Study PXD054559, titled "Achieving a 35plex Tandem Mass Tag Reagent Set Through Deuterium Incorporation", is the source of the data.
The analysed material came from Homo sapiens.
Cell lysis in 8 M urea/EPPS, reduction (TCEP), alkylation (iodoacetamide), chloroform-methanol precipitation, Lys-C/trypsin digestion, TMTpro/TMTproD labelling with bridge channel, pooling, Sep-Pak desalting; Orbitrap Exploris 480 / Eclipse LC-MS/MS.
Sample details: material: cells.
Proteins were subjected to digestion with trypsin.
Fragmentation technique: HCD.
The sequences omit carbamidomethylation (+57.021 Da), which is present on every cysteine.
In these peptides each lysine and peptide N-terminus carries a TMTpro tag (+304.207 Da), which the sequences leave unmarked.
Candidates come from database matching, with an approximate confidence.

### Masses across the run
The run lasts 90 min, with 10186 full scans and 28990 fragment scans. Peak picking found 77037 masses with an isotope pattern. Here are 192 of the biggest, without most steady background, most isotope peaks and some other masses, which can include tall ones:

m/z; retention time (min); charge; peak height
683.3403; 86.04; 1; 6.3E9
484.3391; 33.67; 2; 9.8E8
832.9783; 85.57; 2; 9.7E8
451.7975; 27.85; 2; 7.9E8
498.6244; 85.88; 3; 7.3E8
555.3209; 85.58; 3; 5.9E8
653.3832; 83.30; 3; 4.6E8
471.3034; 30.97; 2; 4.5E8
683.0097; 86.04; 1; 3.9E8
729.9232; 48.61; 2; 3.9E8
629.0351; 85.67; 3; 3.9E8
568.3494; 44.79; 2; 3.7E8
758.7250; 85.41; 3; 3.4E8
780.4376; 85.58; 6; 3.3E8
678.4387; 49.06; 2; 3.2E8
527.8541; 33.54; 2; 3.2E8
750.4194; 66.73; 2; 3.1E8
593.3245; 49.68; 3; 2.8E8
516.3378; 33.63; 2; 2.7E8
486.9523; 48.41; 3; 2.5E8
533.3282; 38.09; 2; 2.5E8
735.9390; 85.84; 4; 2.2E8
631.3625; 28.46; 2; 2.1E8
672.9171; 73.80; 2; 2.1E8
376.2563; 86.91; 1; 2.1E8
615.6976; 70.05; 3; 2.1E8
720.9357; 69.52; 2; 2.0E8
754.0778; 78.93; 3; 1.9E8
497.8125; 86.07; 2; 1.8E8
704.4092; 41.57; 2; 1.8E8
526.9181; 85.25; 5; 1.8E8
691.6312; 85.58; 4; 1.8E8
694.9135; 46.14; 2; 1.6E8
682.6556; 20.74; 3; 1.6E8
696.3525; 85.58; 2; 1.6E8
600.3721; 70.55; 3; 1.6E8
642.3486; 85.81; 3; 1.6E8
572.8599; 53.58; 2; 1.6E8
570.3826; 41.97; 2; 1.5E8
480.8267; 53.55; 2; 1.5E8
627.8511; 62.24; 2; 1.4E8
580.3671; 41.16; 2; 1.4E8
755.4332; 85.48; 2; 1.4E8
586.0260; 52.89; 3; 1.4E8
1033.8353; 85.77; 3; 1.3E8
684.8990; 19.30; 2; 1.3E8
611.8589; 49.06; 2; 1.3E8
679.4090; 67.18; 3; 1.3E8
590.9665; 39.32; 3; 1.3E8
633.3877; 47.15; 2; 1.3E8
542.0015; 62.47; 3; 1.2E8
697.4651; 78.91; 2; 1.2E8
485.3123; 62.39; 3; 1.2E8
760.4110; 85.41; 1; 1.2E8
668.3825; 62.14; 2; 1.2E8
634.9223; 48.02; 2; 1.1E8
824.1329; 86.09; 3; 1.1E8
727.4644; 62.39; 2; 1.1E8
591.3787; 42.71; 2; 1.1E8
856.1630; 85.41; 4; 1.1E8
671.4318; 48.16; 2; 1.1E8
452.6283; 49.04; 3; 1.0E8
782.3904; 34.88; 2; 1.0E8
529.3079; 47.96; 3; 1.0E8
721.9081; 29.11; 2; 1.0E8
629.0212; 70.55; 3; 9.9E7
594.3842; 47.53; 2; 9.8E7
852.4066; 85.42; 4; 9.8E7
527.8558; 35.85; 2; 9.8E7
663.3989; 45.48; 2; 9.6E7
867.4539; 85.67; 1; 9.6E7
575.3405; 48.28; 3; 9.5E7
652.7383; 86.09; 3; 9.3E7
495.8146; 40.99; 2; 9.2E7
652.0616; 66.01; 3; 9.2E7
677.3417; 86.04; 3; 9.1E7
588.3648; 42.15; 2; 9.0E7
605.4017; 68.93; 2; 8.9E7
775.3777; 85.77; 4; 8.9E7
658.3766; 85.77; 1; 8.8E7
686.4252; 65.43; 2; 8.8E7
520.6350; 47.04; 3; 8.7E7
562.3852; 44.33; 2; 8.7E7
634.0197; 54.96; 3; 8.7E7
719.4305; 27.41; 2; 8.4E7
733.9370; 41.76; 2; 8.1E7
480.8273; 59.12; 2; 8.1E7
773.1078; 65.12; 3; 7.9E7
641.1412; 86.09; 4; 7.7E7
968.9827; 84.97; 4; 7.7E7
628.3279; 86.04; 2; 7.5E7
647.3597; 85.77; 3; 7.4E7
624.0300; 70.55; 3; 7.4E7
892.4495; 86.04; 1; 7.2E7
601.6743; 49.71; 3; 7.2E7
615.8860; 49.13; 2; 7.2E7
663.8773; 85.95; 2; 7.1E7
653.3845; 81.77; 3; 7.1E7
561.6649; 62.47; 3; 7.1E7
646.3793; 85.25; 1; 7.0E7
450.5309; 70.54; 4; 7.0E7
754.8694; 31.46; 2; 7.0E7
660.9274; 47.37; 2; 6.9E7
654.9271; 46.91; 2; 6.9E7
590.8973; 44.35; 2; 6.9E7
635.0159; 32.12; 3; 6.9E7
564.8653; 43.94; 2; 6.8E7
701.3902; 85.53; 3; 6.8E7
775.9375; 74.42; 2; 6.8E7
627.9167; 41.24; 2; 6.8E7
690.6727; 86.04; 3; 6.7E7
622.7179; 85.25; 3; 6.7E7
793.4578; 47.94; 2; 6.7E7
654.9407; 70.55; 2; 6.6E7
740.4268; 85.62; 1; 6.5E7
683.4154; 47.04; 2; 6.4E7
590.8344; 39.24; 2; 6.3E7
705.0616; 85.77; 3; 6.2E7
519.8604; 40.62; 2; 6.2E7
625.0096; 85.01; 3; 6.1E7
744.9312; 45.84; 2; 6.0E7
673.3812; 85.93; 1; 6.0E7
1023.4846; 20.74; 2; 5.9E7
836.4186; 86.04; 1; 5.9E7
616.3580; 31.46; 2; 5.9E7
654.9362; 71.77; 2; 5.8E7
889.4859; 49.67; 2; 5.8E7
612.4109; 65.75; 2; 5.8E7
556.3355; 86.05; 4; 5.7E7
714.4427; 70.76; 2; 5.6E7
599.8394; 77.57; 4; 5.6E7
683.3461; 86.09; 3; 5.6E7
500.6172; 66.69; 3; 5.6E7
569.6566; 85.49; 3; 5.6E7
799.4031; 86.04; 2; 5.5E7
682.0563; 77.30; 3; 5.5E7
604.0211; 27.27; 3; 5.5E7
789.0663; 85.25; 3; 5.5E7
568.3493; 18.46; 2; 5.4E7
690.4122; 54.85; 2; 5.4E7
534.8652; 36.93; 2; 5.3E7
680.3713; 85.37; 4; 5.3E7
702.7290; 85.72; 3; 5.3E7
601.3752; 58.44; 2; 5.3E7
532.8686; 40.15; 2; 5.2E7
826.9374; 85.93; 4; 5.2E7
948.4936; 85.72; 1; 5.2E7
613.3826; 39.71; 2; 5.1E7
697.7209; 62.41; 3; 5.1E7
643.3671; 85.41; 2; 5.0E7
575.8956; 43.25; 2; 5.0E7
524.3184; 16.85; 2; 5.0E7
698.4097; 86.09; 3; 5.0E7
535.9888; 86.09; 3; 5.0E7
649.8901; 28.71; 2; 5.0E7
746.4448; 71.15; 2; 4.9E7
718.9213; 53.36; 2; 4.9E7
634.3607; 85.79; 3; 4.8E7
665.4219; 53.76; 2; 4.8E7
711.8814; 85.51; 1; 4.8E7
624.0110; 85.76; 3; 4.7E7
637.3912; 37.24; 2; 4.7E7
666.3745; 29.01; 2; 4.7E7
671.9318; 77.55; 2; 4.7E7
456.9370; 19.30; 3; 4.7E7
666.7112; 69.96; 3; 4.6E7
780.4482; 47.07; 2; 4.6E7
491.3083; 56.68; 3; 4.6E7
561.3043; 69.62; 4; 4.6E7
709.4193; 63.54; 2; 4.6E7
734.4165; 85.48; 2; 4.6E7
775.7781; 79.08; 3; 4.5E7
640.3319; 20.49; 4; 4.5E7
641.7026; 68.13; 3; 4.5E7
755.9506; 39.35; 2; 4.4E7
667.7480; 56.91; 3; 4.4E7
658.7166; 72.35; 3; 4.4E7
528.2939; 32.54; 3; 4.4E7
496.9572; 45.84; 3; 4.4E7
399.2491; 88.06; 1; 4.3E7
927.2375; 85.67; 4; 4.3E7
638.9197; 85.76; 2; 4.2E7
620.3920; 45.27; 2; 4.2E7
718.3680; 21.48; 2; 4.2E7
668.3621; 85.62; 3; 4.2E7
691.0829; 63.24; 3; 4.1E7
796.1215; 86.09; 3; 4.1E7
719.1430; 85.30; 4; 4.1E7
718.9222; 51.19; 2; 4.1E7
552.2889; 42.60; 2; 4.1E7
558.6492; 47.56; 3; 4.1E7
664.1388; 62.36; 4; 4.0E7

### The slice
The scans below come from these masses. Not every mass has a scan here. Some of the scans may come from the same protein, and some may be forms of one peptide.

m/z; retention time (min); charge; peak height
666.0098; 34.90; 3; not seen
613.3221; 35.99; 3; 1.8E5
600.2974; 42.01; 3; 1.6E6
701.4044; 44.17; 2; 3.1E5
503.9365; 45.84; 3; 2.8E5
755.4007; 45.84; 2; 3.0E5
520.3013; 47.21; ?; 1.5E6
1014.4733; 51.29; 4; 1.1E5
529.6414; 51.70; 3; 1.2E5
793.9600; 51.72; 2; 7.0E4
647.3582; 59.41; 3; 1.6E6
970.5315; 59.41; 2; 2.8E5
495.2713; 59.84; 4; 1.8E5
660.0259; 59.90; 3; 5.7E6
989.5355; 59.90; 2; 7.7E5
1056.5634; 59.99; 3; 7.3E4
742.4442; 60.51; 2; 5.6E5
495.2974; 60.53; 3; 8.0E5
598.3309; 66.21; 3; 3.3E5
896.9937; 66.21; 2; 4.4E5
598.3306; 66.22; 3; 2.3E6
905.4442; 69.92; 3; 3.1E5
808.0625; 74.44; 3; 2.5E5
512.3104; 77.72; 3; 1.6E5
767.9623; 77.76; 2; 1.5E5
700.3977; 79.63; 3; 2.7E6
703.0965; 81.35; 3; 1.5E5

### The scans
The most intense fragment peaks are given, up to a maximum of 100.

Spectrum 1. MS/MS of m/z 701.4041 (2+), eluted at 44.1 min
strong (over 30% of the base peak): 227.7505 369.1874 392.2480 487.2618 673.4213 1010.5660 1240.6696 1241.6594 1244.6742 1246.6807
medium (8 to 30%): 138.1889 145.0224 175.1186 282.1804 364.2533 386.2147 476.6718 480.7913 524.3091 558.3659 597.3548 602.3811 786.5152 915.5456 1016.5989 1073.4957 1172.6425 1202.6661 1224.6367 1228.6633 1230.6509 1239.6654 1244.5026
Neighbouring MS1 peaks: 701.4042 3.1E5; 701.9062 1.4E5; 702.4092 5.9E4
Peak labels: y1 +R = 175.1186, y3 +PN = 386.2147, y4 +T = 487.2618, y9 = 1010.5660, b1 +S = 392.2480, b3 +PL = 602.3811, b4 +A = 673.4213, b5 +L = 786.5152, b6 +E = 915.5456, b7 +T = 1016.5989, y3-NH3 = 369.1874, a1 = 364.2533, int. PLA = 282.1804, int. PLALE = 524.3091
Putative peptide: SPLALETPNR
P(correct): 99%
Source protein: Terminal uridylyltransferase 4 (TUT4, Q5TAX3)

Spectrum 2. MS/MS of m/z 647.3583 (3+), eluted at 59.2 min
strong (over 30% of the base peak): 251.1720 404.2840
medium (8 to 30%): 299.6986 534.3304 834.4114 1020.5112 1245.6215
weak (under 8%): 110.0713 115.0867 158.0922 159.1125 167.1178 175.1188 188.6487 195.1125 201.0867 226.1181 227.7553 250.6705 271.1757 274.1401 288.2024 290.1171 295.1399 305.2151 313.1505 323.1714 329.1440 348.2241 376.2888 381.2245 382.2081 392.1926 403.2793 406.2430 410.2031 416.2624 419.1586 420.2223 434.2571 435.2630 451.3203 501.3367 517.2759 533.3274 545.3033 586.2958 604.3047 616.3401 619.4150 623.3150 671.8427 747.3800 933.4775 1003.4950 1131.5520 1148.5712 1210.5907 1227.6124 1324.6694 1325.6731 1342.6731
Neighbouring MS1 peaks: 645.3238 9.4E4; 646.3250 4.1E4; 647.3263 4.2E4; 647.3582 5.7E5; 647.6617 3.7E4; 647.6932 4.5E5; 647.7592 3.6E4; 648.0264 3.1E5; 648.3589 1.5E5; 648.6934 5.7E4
Peak labels: y1 +R = 175.1188, y2 +L = 288.2024, y3 +Q = 416.2624, y4 +E = 545.3033, y5 +A = 616.3401, y6 +M = 747.3800, y7 +S = 834.4114, y8 +V = 933.4775, y9 +S = 1020.5112, y10 +Q = 1148.5712, y11 +P = 1245.6215, y11²⁺ = 623.3150, y12 +P = 1342.6731, y12²⁺ = 671.8427, b1 +V = 404.2840, b2 +P = 501.3367, y1-NH3 = 158.0922, y2-NH3 = 271.1757, y9-NH3 = 1003.4950, y10-NH3 = 1131.5520, y11-H2O = 1227.6124, y12-H2O = 1324.6694, a1 = 376.2888, int. PP-CO = 167.1178, int. PP = 195.1125, int. AE = 201.0867, int. PQ = 226.1181, int. SVS = 274.1401, int. SMA = 290.1171, int. PQS-H2O = 295.1399, int. PQS = 313.1505, int. PPQ = 323.1714, int. AEQ = 329.1440, int. PPQS = 410.2031, int. SMAE = 419.1586, int. PPPQ = 420.2223, int. PPPPQ = 517.2759, int. PPPPQS = 604.3047, tag ion = 305.2151, y12-H2O+i = 1325.6731
Putative peptide: VPPPPQSVSMAEQLR
P(correct): 99%
Source protein: SHC-transforming protein 1 (SHC1, P29353)

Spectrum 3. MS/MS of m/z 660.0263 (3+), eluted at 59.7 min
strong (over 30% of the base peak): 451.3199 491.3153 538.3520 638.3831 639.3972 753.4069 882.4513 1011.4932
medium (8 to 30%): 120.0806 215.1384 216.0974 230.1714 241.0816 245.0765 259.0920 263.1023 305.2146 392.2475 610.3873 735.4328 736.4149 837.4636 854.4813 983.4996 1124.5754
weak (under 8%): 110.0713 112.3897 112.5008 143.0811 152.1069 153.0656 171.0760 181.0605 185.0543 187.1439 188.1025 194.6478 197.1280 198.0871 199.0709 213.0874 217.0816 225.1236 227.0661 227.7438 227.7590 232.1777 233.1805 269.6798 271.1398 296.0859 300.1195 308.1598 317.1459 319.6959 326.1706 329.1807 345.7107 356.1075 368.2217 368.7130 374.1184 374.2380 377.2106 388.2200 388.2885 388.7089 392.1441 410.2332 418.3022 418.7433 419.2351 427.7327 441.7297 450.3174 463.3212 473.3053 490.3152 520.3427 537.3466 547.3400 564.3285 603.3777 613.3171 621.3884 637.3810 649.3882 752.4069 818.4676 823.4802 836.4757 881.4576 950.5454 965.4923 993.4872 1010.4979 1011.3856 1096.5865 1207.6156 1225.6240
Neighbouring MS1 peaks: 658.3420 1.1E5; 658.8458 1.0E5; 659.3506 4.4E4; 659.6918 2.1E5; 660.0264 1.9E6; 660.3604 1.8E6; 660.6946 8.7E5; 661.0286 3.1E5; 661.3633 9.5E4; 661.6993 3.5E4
Peak labels: y1 +K = 451.3199, y2 +S = 538.3520, y2²⁺ = 269.6798, y3 +T = 639.3972, y5 +TN = 854.4813, b1 +S = 392.2475, b2 +V = 491.3153, b3 +F = 638.3831, b4 +D = 753.4069, b5 +E = 882.4513, b6 +E = 1011.4932, b7 +L = 1124.5754, b8 +T = 1225.6240, y2-H2O = 520.3427, y3-H2O = 621.3884, y4-H2O = 735.4328, y4-NH3 = 736.4149, y4-H2O²⁺ = 368.2217, y4-NH3²⁺ = 368.7130, y5-H2O = 836.4757, y5-NH3 = 837.4636, y5-H2O²⁺ = 418.7433, y5-NH3²⁺ = 419.2351, y6-NH3 = 950.5454, b2-H2O = 473.3053, b6-H2O = 993.4872, b8-H2O = 1207.6156, a2 = 463.3212, a3 = 610.3873, a6 = 983.4996, a7 = 1096.5865, int. LT-CO = 187.1439, int. TN-CO = 188.1025, int. LT-H2O = 197.1280, int. TN-H2O = 198.0871, int. LT = 215.1384, int. TN = 216.0974, int. DE-CO = 217.0816, int. DE-H2O = 227.0661, int. EE-H2O = 241.0816, int. DE = 245.0765, int. EE = 259.0920, int. FD = 263.1023, int. TNT = 317.1459, int. LTN = 329.1807, int. DEE-H2O = 356.1075, int. DEE = 374.1184, int. FDE = 392.1441, immonium F = 120.0806, tag ion = 305.2146
Putative peptide: SVFDEELTNTSK
P(correct): 99%
Source protein: Probable ATP-dependent RNA helicase DDX27 (DDX27, Q96GQ7)

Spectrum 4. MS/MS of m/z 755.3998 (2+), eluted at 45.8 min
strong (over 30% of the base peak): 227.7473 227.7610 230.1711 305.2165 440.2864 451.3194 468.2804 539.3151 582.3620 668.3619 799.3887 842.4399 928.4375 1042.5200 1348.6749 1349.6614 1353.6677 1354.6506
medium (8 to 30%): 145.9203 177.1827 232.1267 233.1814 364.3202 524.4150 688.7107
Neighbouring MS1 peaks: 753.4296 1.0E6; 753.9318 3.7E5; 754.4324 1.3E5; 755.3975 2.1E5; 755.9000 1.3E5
Peak labels: y1 +K = 451.3194, y2 +M = 582.3620, y4 +ME = 842.4399, y6 +AE = 1042.5200, b1 +Y = 468.2804, b2 +A = 539.3151, b3 +E = 668.3619, b4 +M = 799.3887, b5 +E = 928.4375, a1 = 440.2864, tag ion = 305.2165
Putative peptide: YAEMEMK
P(correct): 99%
Source protein: Crooked neck-like protein 1 (CRNKL1, Q9BZJ0)

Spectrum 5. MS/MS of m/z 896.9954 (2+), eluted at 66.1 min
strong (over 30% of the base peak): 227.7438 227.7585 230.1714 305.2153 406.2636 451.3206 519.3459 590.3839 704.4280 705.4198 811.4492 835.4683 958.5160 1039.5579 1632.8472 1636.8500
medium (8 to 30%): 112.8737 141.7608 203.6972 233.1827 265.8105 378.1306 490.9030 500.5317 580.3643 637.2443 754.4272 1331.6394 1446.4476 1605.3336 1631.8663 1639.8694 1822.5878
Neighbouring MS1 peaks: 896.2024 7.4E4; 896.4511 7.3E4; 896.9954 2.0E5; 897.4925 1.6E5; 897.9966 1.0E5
Peak labels: y1 +K = 451.3206, y2 +E = 580.3643, y4 +SS = 754.4272, y5 +G = 811.4492, y6 +F = 958.5160, b1 +T = 406.2636, b2 +I = 519.3459, b3 +A = 590.3839, b4 +N = 704.4280, b5 +M = 835.4683, b7 +FG = 1039.5579, tag ion = 305.2153
Putative peptide: TIANMFGSSEK
P(correct): 99%
Source protein: Lymphoid-specific helicase (HELLS, Q9NRZ9)

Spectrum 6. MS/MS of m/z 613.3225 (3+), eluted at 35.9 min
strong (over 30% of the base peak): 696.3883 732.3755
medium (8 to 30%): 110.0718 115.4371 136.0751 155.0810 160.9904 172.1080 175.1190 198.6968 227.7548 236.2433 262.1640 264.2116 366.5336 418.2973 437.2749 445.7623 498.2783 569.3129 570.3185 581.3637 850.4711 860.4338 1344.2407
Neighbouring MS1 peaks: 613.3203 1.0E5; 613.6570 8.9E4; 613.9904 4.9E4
Peak labels: y1 +R = 175.1190, y4 +SHV = 498.2783, y5 +A = 569.3129, y6 +Y = 732.3755, y7 +Q = 860.4338, b1 +L = 418.2973, b2 +Y = 581.3637, b3 +D = 696.3883, b5 +PG = 850.4711, int. PG = 155.0810, immonium H = 110.0718, immonium Y = 136.0751
Putative peptide: LYDPGQQYASHVR
P(correct): 99%
Source protein: Rho GTPase-activating protein 45 (ARHGAP45, Q92619)

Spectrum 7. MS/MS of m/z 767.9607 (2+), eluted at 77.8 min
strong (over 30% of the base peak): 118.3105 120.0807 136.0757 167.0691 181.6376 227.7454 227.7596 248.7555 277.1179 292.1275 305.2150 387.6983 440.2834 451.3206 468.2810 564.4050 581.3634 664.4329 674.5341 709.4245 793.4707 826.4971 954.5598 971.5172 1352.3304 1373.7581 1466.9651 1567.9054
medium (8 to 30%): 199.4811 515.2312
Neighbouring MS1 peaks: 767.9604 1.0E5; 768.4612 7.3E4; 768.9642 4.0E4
Peak labels: y1 +K = 451.3206, y2 +I = 564.4050, y4 +FD = 826.4971, y5 +Q = 954.5598, b1 +Y = 468.2810, b2 +L = 581.3634, b3 +Q = 709.4245, b5 +FD = 971.5172, a1 = 440.2834, immonium F = 120.0807, immonium Y = 136.0757, tag ion = 305.2150
Putative peptide: YLQFDIK
P(correct): 98%
Source protein: Ankyrin repeat and IBR domain-containing protein 1 (ANKIB1, Q9P2G1)

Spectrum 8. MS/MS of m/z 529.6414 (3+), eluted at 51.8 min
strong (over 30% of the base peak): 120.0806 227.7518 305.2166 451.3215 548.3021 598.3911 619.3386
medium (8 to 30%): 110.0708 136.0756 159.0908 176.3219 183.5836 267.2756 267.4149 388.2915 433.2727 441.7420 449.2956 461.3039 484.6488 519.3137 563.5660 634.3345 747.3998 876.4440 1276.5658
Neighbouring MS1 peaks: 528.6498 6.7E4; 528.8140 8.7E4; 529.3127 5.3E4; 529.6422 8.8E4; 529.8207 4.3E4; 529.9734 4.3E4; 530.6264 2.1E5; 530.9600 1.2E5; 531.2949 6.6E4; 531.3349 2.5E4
Peak labels: y1 +K = 451.3215, y2 +F = 598.3911, b1 +Q = 433.2727, b2 +D = 548.3021, b3 +A = 619.3386, b4 +Q = 747.3998, b5 +E = 876.4440, immonium F = 120.0806, tag ion = 305.2166
Putative peptide: QDAQELFK
P(correct): 99%
Source protein: Crooked neck-like protein 1 (CRNKL1, Q9BZJ0)

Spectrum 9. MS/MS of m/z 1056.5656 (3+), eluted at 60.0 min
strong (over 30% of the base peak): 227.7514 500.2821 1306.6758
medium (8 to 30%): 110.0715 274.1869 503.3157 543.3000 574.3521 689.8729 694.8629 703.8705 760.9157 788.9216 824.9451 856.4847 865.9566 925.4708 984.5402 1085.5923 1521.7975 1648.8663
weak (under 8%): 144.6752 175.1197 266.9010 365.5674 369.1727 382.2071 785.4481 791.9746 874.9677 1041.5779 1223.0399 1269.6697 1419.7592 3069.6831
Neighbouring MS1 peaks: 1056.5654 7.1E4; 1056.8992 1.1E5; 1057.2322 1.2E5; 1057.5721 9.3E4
Peak labels: y1 +R = 175.1197, y2 +V = 274.1869, y4 +PE = 500.2821, y9 = 925.4708, y13 = 1306.6758, y14 +L = 1419.7592, y17 +GAT = 1648.8663, y17²⁺ = 824.9451, b2 +PT = 503.3157, b3 +A = 574.3521, b5 +PN = 785.4481, b6 +A = 856.4847, b7 +Q = 984.5402, b8 +T = 1085.5923, b10 +PS = 1269.6697, b11²⁺ +H = 703.8705, b13²⁺ +LG = 788.9216, b15²⁺ +AT = 874.9677, b11-H2O²⁺ = 694.8629, b15-H2O²⁺ = 865.9566, int. PVGQ = 382.2071, immonium H = 110.0715
Putative peptide: PTAPNAQTPSHLGATLPVGQPVGGDPEVR
P(correct): 99%
Source protein: SHC-transforming protein 1 (SHC1, P29353)

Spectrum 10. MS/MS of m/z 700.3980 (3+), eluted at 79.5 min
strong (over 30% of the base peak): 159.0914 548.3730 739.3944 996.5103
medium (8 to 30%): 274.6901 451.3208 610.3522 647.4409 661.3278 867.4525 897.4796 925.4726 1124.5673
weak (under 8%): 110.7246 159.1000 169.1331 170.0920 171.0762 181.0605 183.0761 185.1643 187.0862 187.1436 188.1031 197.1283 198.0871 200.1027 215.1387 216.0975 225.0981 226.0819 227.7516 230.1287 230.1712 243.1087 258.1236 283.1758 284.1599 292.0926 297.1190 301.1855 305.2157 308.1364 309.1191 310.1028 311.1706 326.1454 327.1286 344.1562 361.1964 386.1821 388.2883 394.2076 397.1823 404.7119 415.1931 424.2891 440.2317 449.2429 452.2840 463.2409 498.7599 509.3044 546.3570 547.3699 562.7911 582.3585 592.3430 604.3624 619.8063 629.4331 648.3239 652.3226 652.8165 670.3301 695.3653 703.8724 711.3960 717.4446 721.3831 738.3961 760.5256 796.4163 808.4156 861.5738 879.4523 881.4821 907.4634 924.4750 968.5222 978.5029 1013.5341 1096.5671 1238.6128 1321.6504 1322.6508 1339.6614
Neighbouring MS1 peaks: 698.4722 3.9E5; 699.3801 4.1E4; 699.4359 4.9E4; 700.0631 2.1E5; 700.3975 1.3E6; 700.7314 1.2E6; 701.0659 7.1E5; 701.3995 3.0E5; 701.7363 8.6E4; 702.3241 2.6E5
Peak labels: y1 +K = 451.3208, y2 +P = 548.3730, y2²⁺ = 274.6901, y3 +V = 647.4409, y4 +I = 760.5256, y5 +T = 861.5738, b1 +F = 452.2840, b2 +G = 509.3044, b3 +T = 610.3522, b4 +E = 739.3944, b5 +W = 925.4726, b6 +A = 996.5103, b7 +Q = 1124.5673, b8 +N = 1238.6128, b9 +T = 1339.6614, y3-H2O = 629.4331, b3-H2O = 592.3430, b4-H2O = 721.3831, b5-H2O = 907.4634, b6-H2O = 978.5029, b9-H2O = 1321.6504, a1 = 424.2891, a3 = 582.3585, a4 = 711.3960, a5 = 897.4796, a6 = 968.5222, int. VP-CO = 169.1331, int. TI-CO = 187.1436, int. NT-CO = 188.1031, int. VP = 197.1283, int. NT-H2O = 198.0871, int. AQ = 200.1027, int. TI = 215.1387, int. NT = 216.0975, int. WA-CO = 230.1287, int. QN = 243.1087, int. WA = 258.1236, int. QNT-H2O = 326.1454, int. QNT = 344.1562, int. WAQ = 386.1821, int. AQNT = 415.1931, immonium W = 159.0914, tag ion = 305.2157, b9-H2O+i = 1322.6508
Putative peptide: FGTEWAQNTIVPK
P(correct): 99%
Source protein: Serine/threonine-protein phosphatase 2A 65 kDa regulatory subunit A beta isoform (PPP2R1B, P30154)

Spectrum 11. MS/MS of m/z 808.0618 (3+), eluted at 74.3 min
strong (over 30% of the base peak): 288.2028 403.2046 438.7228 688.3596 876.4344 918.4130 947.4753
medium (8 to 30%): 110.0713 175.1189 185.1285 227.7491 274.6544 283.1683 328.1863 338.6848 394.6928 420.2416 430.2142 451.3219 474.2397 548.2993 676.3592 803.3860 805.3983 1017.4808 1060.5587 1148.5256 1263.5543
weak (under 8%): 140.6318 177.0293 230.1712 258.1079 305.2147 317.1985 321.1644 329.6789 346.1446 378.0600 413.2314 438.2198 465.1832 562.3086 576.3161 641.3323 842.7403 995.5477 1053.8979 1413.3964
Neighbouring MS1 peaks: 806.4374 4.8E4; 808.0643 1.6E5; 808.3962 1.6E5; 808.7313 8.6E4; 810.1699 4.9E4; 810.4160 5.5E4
Peak labels: y1 +R = 175.1189, y2 +L = 288.2028, y6 = 688.3596, y7 +D = 803.3860, y8 +N[Deamidated] = 918.4130, y9 +V = 1017.4808, y10 +M = 1148.5256, y11 +D = 1263.5543, b1 +D = 420.2416, b2 +Q = 548.2993, b3 +Q = 676.3592, b4 +E = 805.3983, b5 +A = 876.4344, b6 +A = 947.4753, b7 +L = 1060.5587, int. AL = 185.1285, int. QE = 258.1079, int. LVD = 328.1863, int. VDM = 346.1446, tag ion = 305.2147
Putative peptide: DQQEAALVDMVN[Deamidated]DGVEDLR
P(correct): 99%
Source protein: Glutathione S-transferase P (GSTP1, P09211)

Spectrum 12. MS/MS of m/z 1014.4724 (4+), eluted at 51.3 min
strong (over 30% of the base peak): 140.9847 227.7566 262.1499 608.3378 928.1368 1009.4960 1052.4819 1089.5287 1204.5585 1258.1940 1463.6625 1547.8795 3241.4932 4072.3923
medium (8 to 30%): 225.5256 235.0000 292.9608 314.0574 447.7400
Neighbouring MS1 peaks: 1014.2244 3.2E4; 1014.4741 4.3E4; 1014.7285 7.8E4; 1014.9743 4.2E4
Peak labels: y2 +SR = 262.1499, y10 = 1089.5287, y11 +D = 1204.5585, y14 +TSA = 1463.6625, y21²⁺ = 1052.4819, b3 +MAT = 608.3378, b7 = 1009.4960
Putative peptide: MATSQADIETDPGISEPDGATAQTSADGSQAQNLESR isolated at M+1
P(correct): 60%
Source protein: Melanoma-associated antigen D1 (MAGED1, Q9Y5V3), if the peptide is right

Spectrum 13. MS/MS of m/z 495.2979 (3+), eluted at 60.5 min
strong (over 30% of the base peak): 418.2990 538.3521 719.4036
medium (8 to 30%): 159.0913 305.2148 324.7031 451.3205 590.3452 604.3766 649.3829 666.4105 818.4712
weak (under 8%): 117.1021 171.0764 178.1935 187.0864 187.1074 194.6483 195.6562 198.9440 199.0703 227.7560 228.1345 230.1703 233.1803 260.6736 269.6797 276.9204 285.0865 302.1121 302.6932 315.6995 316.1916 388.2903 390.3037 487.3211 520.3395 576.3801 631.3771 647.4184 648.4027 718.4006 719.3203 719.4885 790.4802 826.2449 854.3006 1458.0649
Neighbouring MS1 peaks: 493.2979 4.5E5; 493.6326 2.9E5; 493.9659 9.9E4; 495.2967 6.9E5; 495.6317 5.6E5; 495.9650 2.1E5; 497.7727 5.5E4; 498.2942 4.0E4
Peak labels: y1 +K = 451.3205, y2 +S = 538.3521, y2²⁺ = 269.6797, y3 +Q = 666.4105, b1 +L = 418.2990, b2 +W = 604.3766, b3 +D = 719.4036, b4 +V = 818.4712, y2-H2O = 520.3395, y2-H2O²⁺ = 260.6736, y3-H2O = 648.4027, y3-NH3 = 649.3829, y3-H2O²⁺ = 324.7031, a1 = 390.3037, a2 = 576.3801, a4 = 790.4802, int. VQ = 228.1345, int. WD = 302.1121, immonium W = 159.0913, tag ion = 305.2148
Putative peptide: LWDVQSK
P(correct): 99%
Source protein: WD repeat-containing protein 18 (WDR18, Q9BV38)

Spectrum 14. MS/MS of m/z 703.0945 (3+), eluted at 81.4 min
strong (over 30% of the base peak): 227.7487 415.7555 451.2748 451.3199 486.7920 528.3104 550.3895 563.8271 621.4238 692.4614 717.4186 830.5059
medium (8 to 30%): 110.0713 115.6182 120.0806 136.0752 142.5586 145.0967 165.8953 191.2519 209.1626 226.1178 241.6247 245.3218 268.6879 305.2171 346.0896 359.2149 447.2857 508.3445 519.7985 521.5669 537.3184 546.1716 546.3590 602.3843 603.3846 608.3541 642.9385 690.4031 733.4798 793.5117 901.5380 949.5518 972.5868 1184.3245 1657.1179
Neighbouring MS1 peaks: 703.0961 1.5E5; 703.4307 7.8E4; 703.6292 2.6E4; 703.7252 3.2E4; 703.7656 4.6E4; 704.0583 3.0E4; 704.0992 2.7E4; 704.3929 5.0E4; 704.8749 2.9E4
Peak labels: y1 +K = 451.3199, y2 +V = 550.3895, y3 +A = 621.4238, y4 +A = 692.4614, y5 +T = 793.5117, b3 +QGL = 603.3846, b4 +N = 717.4186, b5 +L = 830.5059, b6 +A = 901.5380, b7 +A = 972.5868, tag ion = 305.2171
Putative peptide: QGLNLAATAAVTAAVK
P(correct): 98%
Source protein: Receptor expression-enhancing protein 3 (REEP3, Q6NUK4)

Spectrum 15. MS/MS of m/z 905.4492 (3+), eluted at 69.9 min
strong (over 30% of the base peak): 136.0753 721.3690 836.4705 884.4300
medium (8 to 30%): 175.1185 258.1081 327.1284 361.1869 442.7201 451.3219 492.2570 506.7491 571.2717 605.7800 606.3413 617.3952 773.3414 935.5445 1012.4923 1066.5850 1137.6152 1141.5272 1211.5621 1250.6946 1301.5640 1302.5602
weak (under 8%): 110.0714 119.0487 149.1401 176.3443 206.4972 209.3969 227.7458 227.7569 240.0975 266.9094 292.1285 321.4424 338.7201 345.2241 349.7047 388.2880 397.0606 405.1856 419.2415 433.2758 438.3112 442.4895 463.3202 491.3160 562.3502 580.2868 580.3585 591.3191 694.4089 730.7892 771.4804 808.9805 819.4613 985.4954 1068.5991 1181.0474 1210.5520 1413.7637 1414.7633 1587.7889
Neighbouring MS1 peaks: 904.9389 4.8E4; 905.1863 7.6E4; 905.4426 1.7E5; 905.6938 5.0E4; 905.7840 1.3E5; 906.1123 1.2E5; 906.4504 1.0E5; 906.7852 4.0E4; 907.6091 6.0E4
Peak labels: y1 +R = 175.1185, y3 +VA = 345.2241, y8 = 836.4705, y9 +V = 935.5445, y10 +M = 1066.5850, y11 +A = 1137.6152, y12 +L = 1250.6946, y13 +Y = 1413.7637, b2 +SV = 491.3160, b3 +D = 606.3413, b4 +D = 721.3690, b5 +Y = 884.4300, b6 +Q = 1012.4923, b7 +E = 1141.5272, b8 +C = 1301.5640, y8-NH3 = 819.4613, a2 = 463.3202, int. QE-H2O = 240.0975, int. QE = 258.1081, int. YQ = 292.1285, int. PSHAV = 492.2570, immonium H = 110.0714, immonium Y = 136.0753, b8+i = 1302.5602, y13+i = 1414.7633
Putative peptide: SVDDYQECYLAMVPSHAVVAR
P(correct): 99%
Source protein: Serotransferrin (TF, Q29443, Bos taurus), a common contaminant

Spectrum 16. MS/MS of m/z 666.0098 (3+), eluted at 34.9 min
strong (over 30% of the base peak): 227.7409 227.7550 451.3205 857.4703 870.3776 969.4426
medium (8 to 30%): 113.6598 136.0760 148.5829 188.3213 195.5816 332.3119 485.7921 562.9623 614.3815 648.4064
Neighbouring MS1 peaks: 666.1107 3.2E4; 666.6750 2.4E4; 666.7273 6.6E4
Peak labels: y1 +K = 451.3205, y2 +Y = 614.3815, y4 +EN = 857.4703, b5 = 870.3776, b6 +V = 969.4426, immonium Y = 136.0760
Putative peptide: CTSCGVVAENYK
P(correct): 90%
Source protein: NAD-dependent protein deacylase sirtuin-5, mitochondrial (SIRT5, Q9NXA8)

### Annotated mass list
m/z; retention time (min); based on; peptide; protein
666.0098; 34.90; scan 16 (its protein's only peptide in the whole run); CTSCGVVAENYK; SIRT5 (rests on one peptide)
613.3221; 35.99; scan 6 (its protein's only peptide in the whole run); LYDPGQQYASHVR; ARHGAP45 (rests on one peptide)
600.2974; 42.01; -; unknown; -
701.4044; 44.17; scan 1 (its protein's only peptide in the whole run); SPLALETPNR; TUT4 (rests on one peptide)
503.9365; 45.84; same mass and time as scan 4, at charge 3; YAEMEMK; CRNKL1
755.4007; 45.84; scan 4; YAEMEMK; CRNKL1
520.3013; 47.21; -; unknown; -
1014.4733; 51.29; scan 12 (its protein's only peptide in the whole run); MATSQADIETDPGISEPDGATAQTSADGSQAQNLESR isolated at M+1 (uncertain); MAGED1, if the peptide is right (rests on one peptide)
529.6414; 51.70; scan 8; QDAQELFK; CRNKL1
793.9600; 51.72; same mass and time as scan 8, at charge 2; QDAQELFK; CRNKL1
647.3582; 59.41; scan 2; VPPPPQSVSMAEQLR; SHC1
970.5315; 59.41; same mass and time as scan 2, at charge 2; VPPPPQSVSMAEQLR; SHC1
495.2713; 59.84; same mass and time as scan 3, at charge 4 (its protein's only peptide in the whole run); SVFDEELTNTSK; DDX27 (rests on one peptide)
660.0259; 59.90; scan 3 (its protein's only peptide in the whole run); SVFDEELTNTSK; DDX27 (rests on one peptide)
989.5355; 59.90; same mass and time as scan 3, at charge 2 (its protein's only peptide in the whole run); SVFDEELTNTSK; DDX27 (rests on one peptide)
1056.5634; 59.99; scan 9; PTAPNAQTPSHLGATLPVGQPVGGDPEVR; SHC1
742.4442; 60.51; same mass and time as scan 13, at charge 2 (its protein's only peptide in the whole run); LWDVQSK; WDR18 (rests on one peptide)
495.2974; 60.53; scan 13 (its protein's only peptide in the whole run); LWDVQSK; WDR18 (rests on one peptide)
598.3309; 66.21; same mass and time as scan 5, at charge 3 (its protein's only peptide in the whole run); TIANMFGSSEK; HELLS (rests on one peptide)
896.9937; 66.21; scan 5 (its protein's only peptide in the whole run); TIANMFGSSEK; HELLS (rests on one peptide)
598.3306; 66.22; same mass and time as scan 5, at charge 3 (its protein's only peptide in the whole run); TIANMFGSSEK; HELLS (rests on one peptide)
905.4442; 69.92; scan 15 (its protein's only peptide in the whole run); SVDDYQECYLAMVPSHAVVAR; TF of Bos taurus, a contaminant (rests on one peptide)
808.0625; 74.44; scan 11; DQQEAALVDMVN[Deamidated]DGVEDLR; GSTP1
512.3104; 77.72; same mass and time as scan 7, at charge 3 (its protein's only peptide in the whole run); YLQFDIK; ANKIB1 (rests on one peptide)
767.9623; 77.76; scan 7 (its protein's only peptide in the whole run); YLQFDIK; ANKIB1 (rests on one peptide)
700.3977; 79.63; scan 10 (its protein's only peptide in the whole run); FGTEWAQNTIVPK; PPP2R1B (rests on one peptide)
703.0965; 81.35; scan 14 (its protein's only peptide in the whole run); QGLNLAATAAVTAAVK; REEP3 (rests on one peptide)

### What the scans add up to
- Scans 2 and 9: 2 peptides of SHC-transforming protein 1 (SHC1, P29353). These scans cover residues 379-407 and 470-484 of its 583 residues.
- Scans 4 and 8: 2 peptides of Crooked neck-like protein 1 (CRNKL1, Q9BZJ0). These scans cover residues 282-288 and 446-453 of its 848 residues.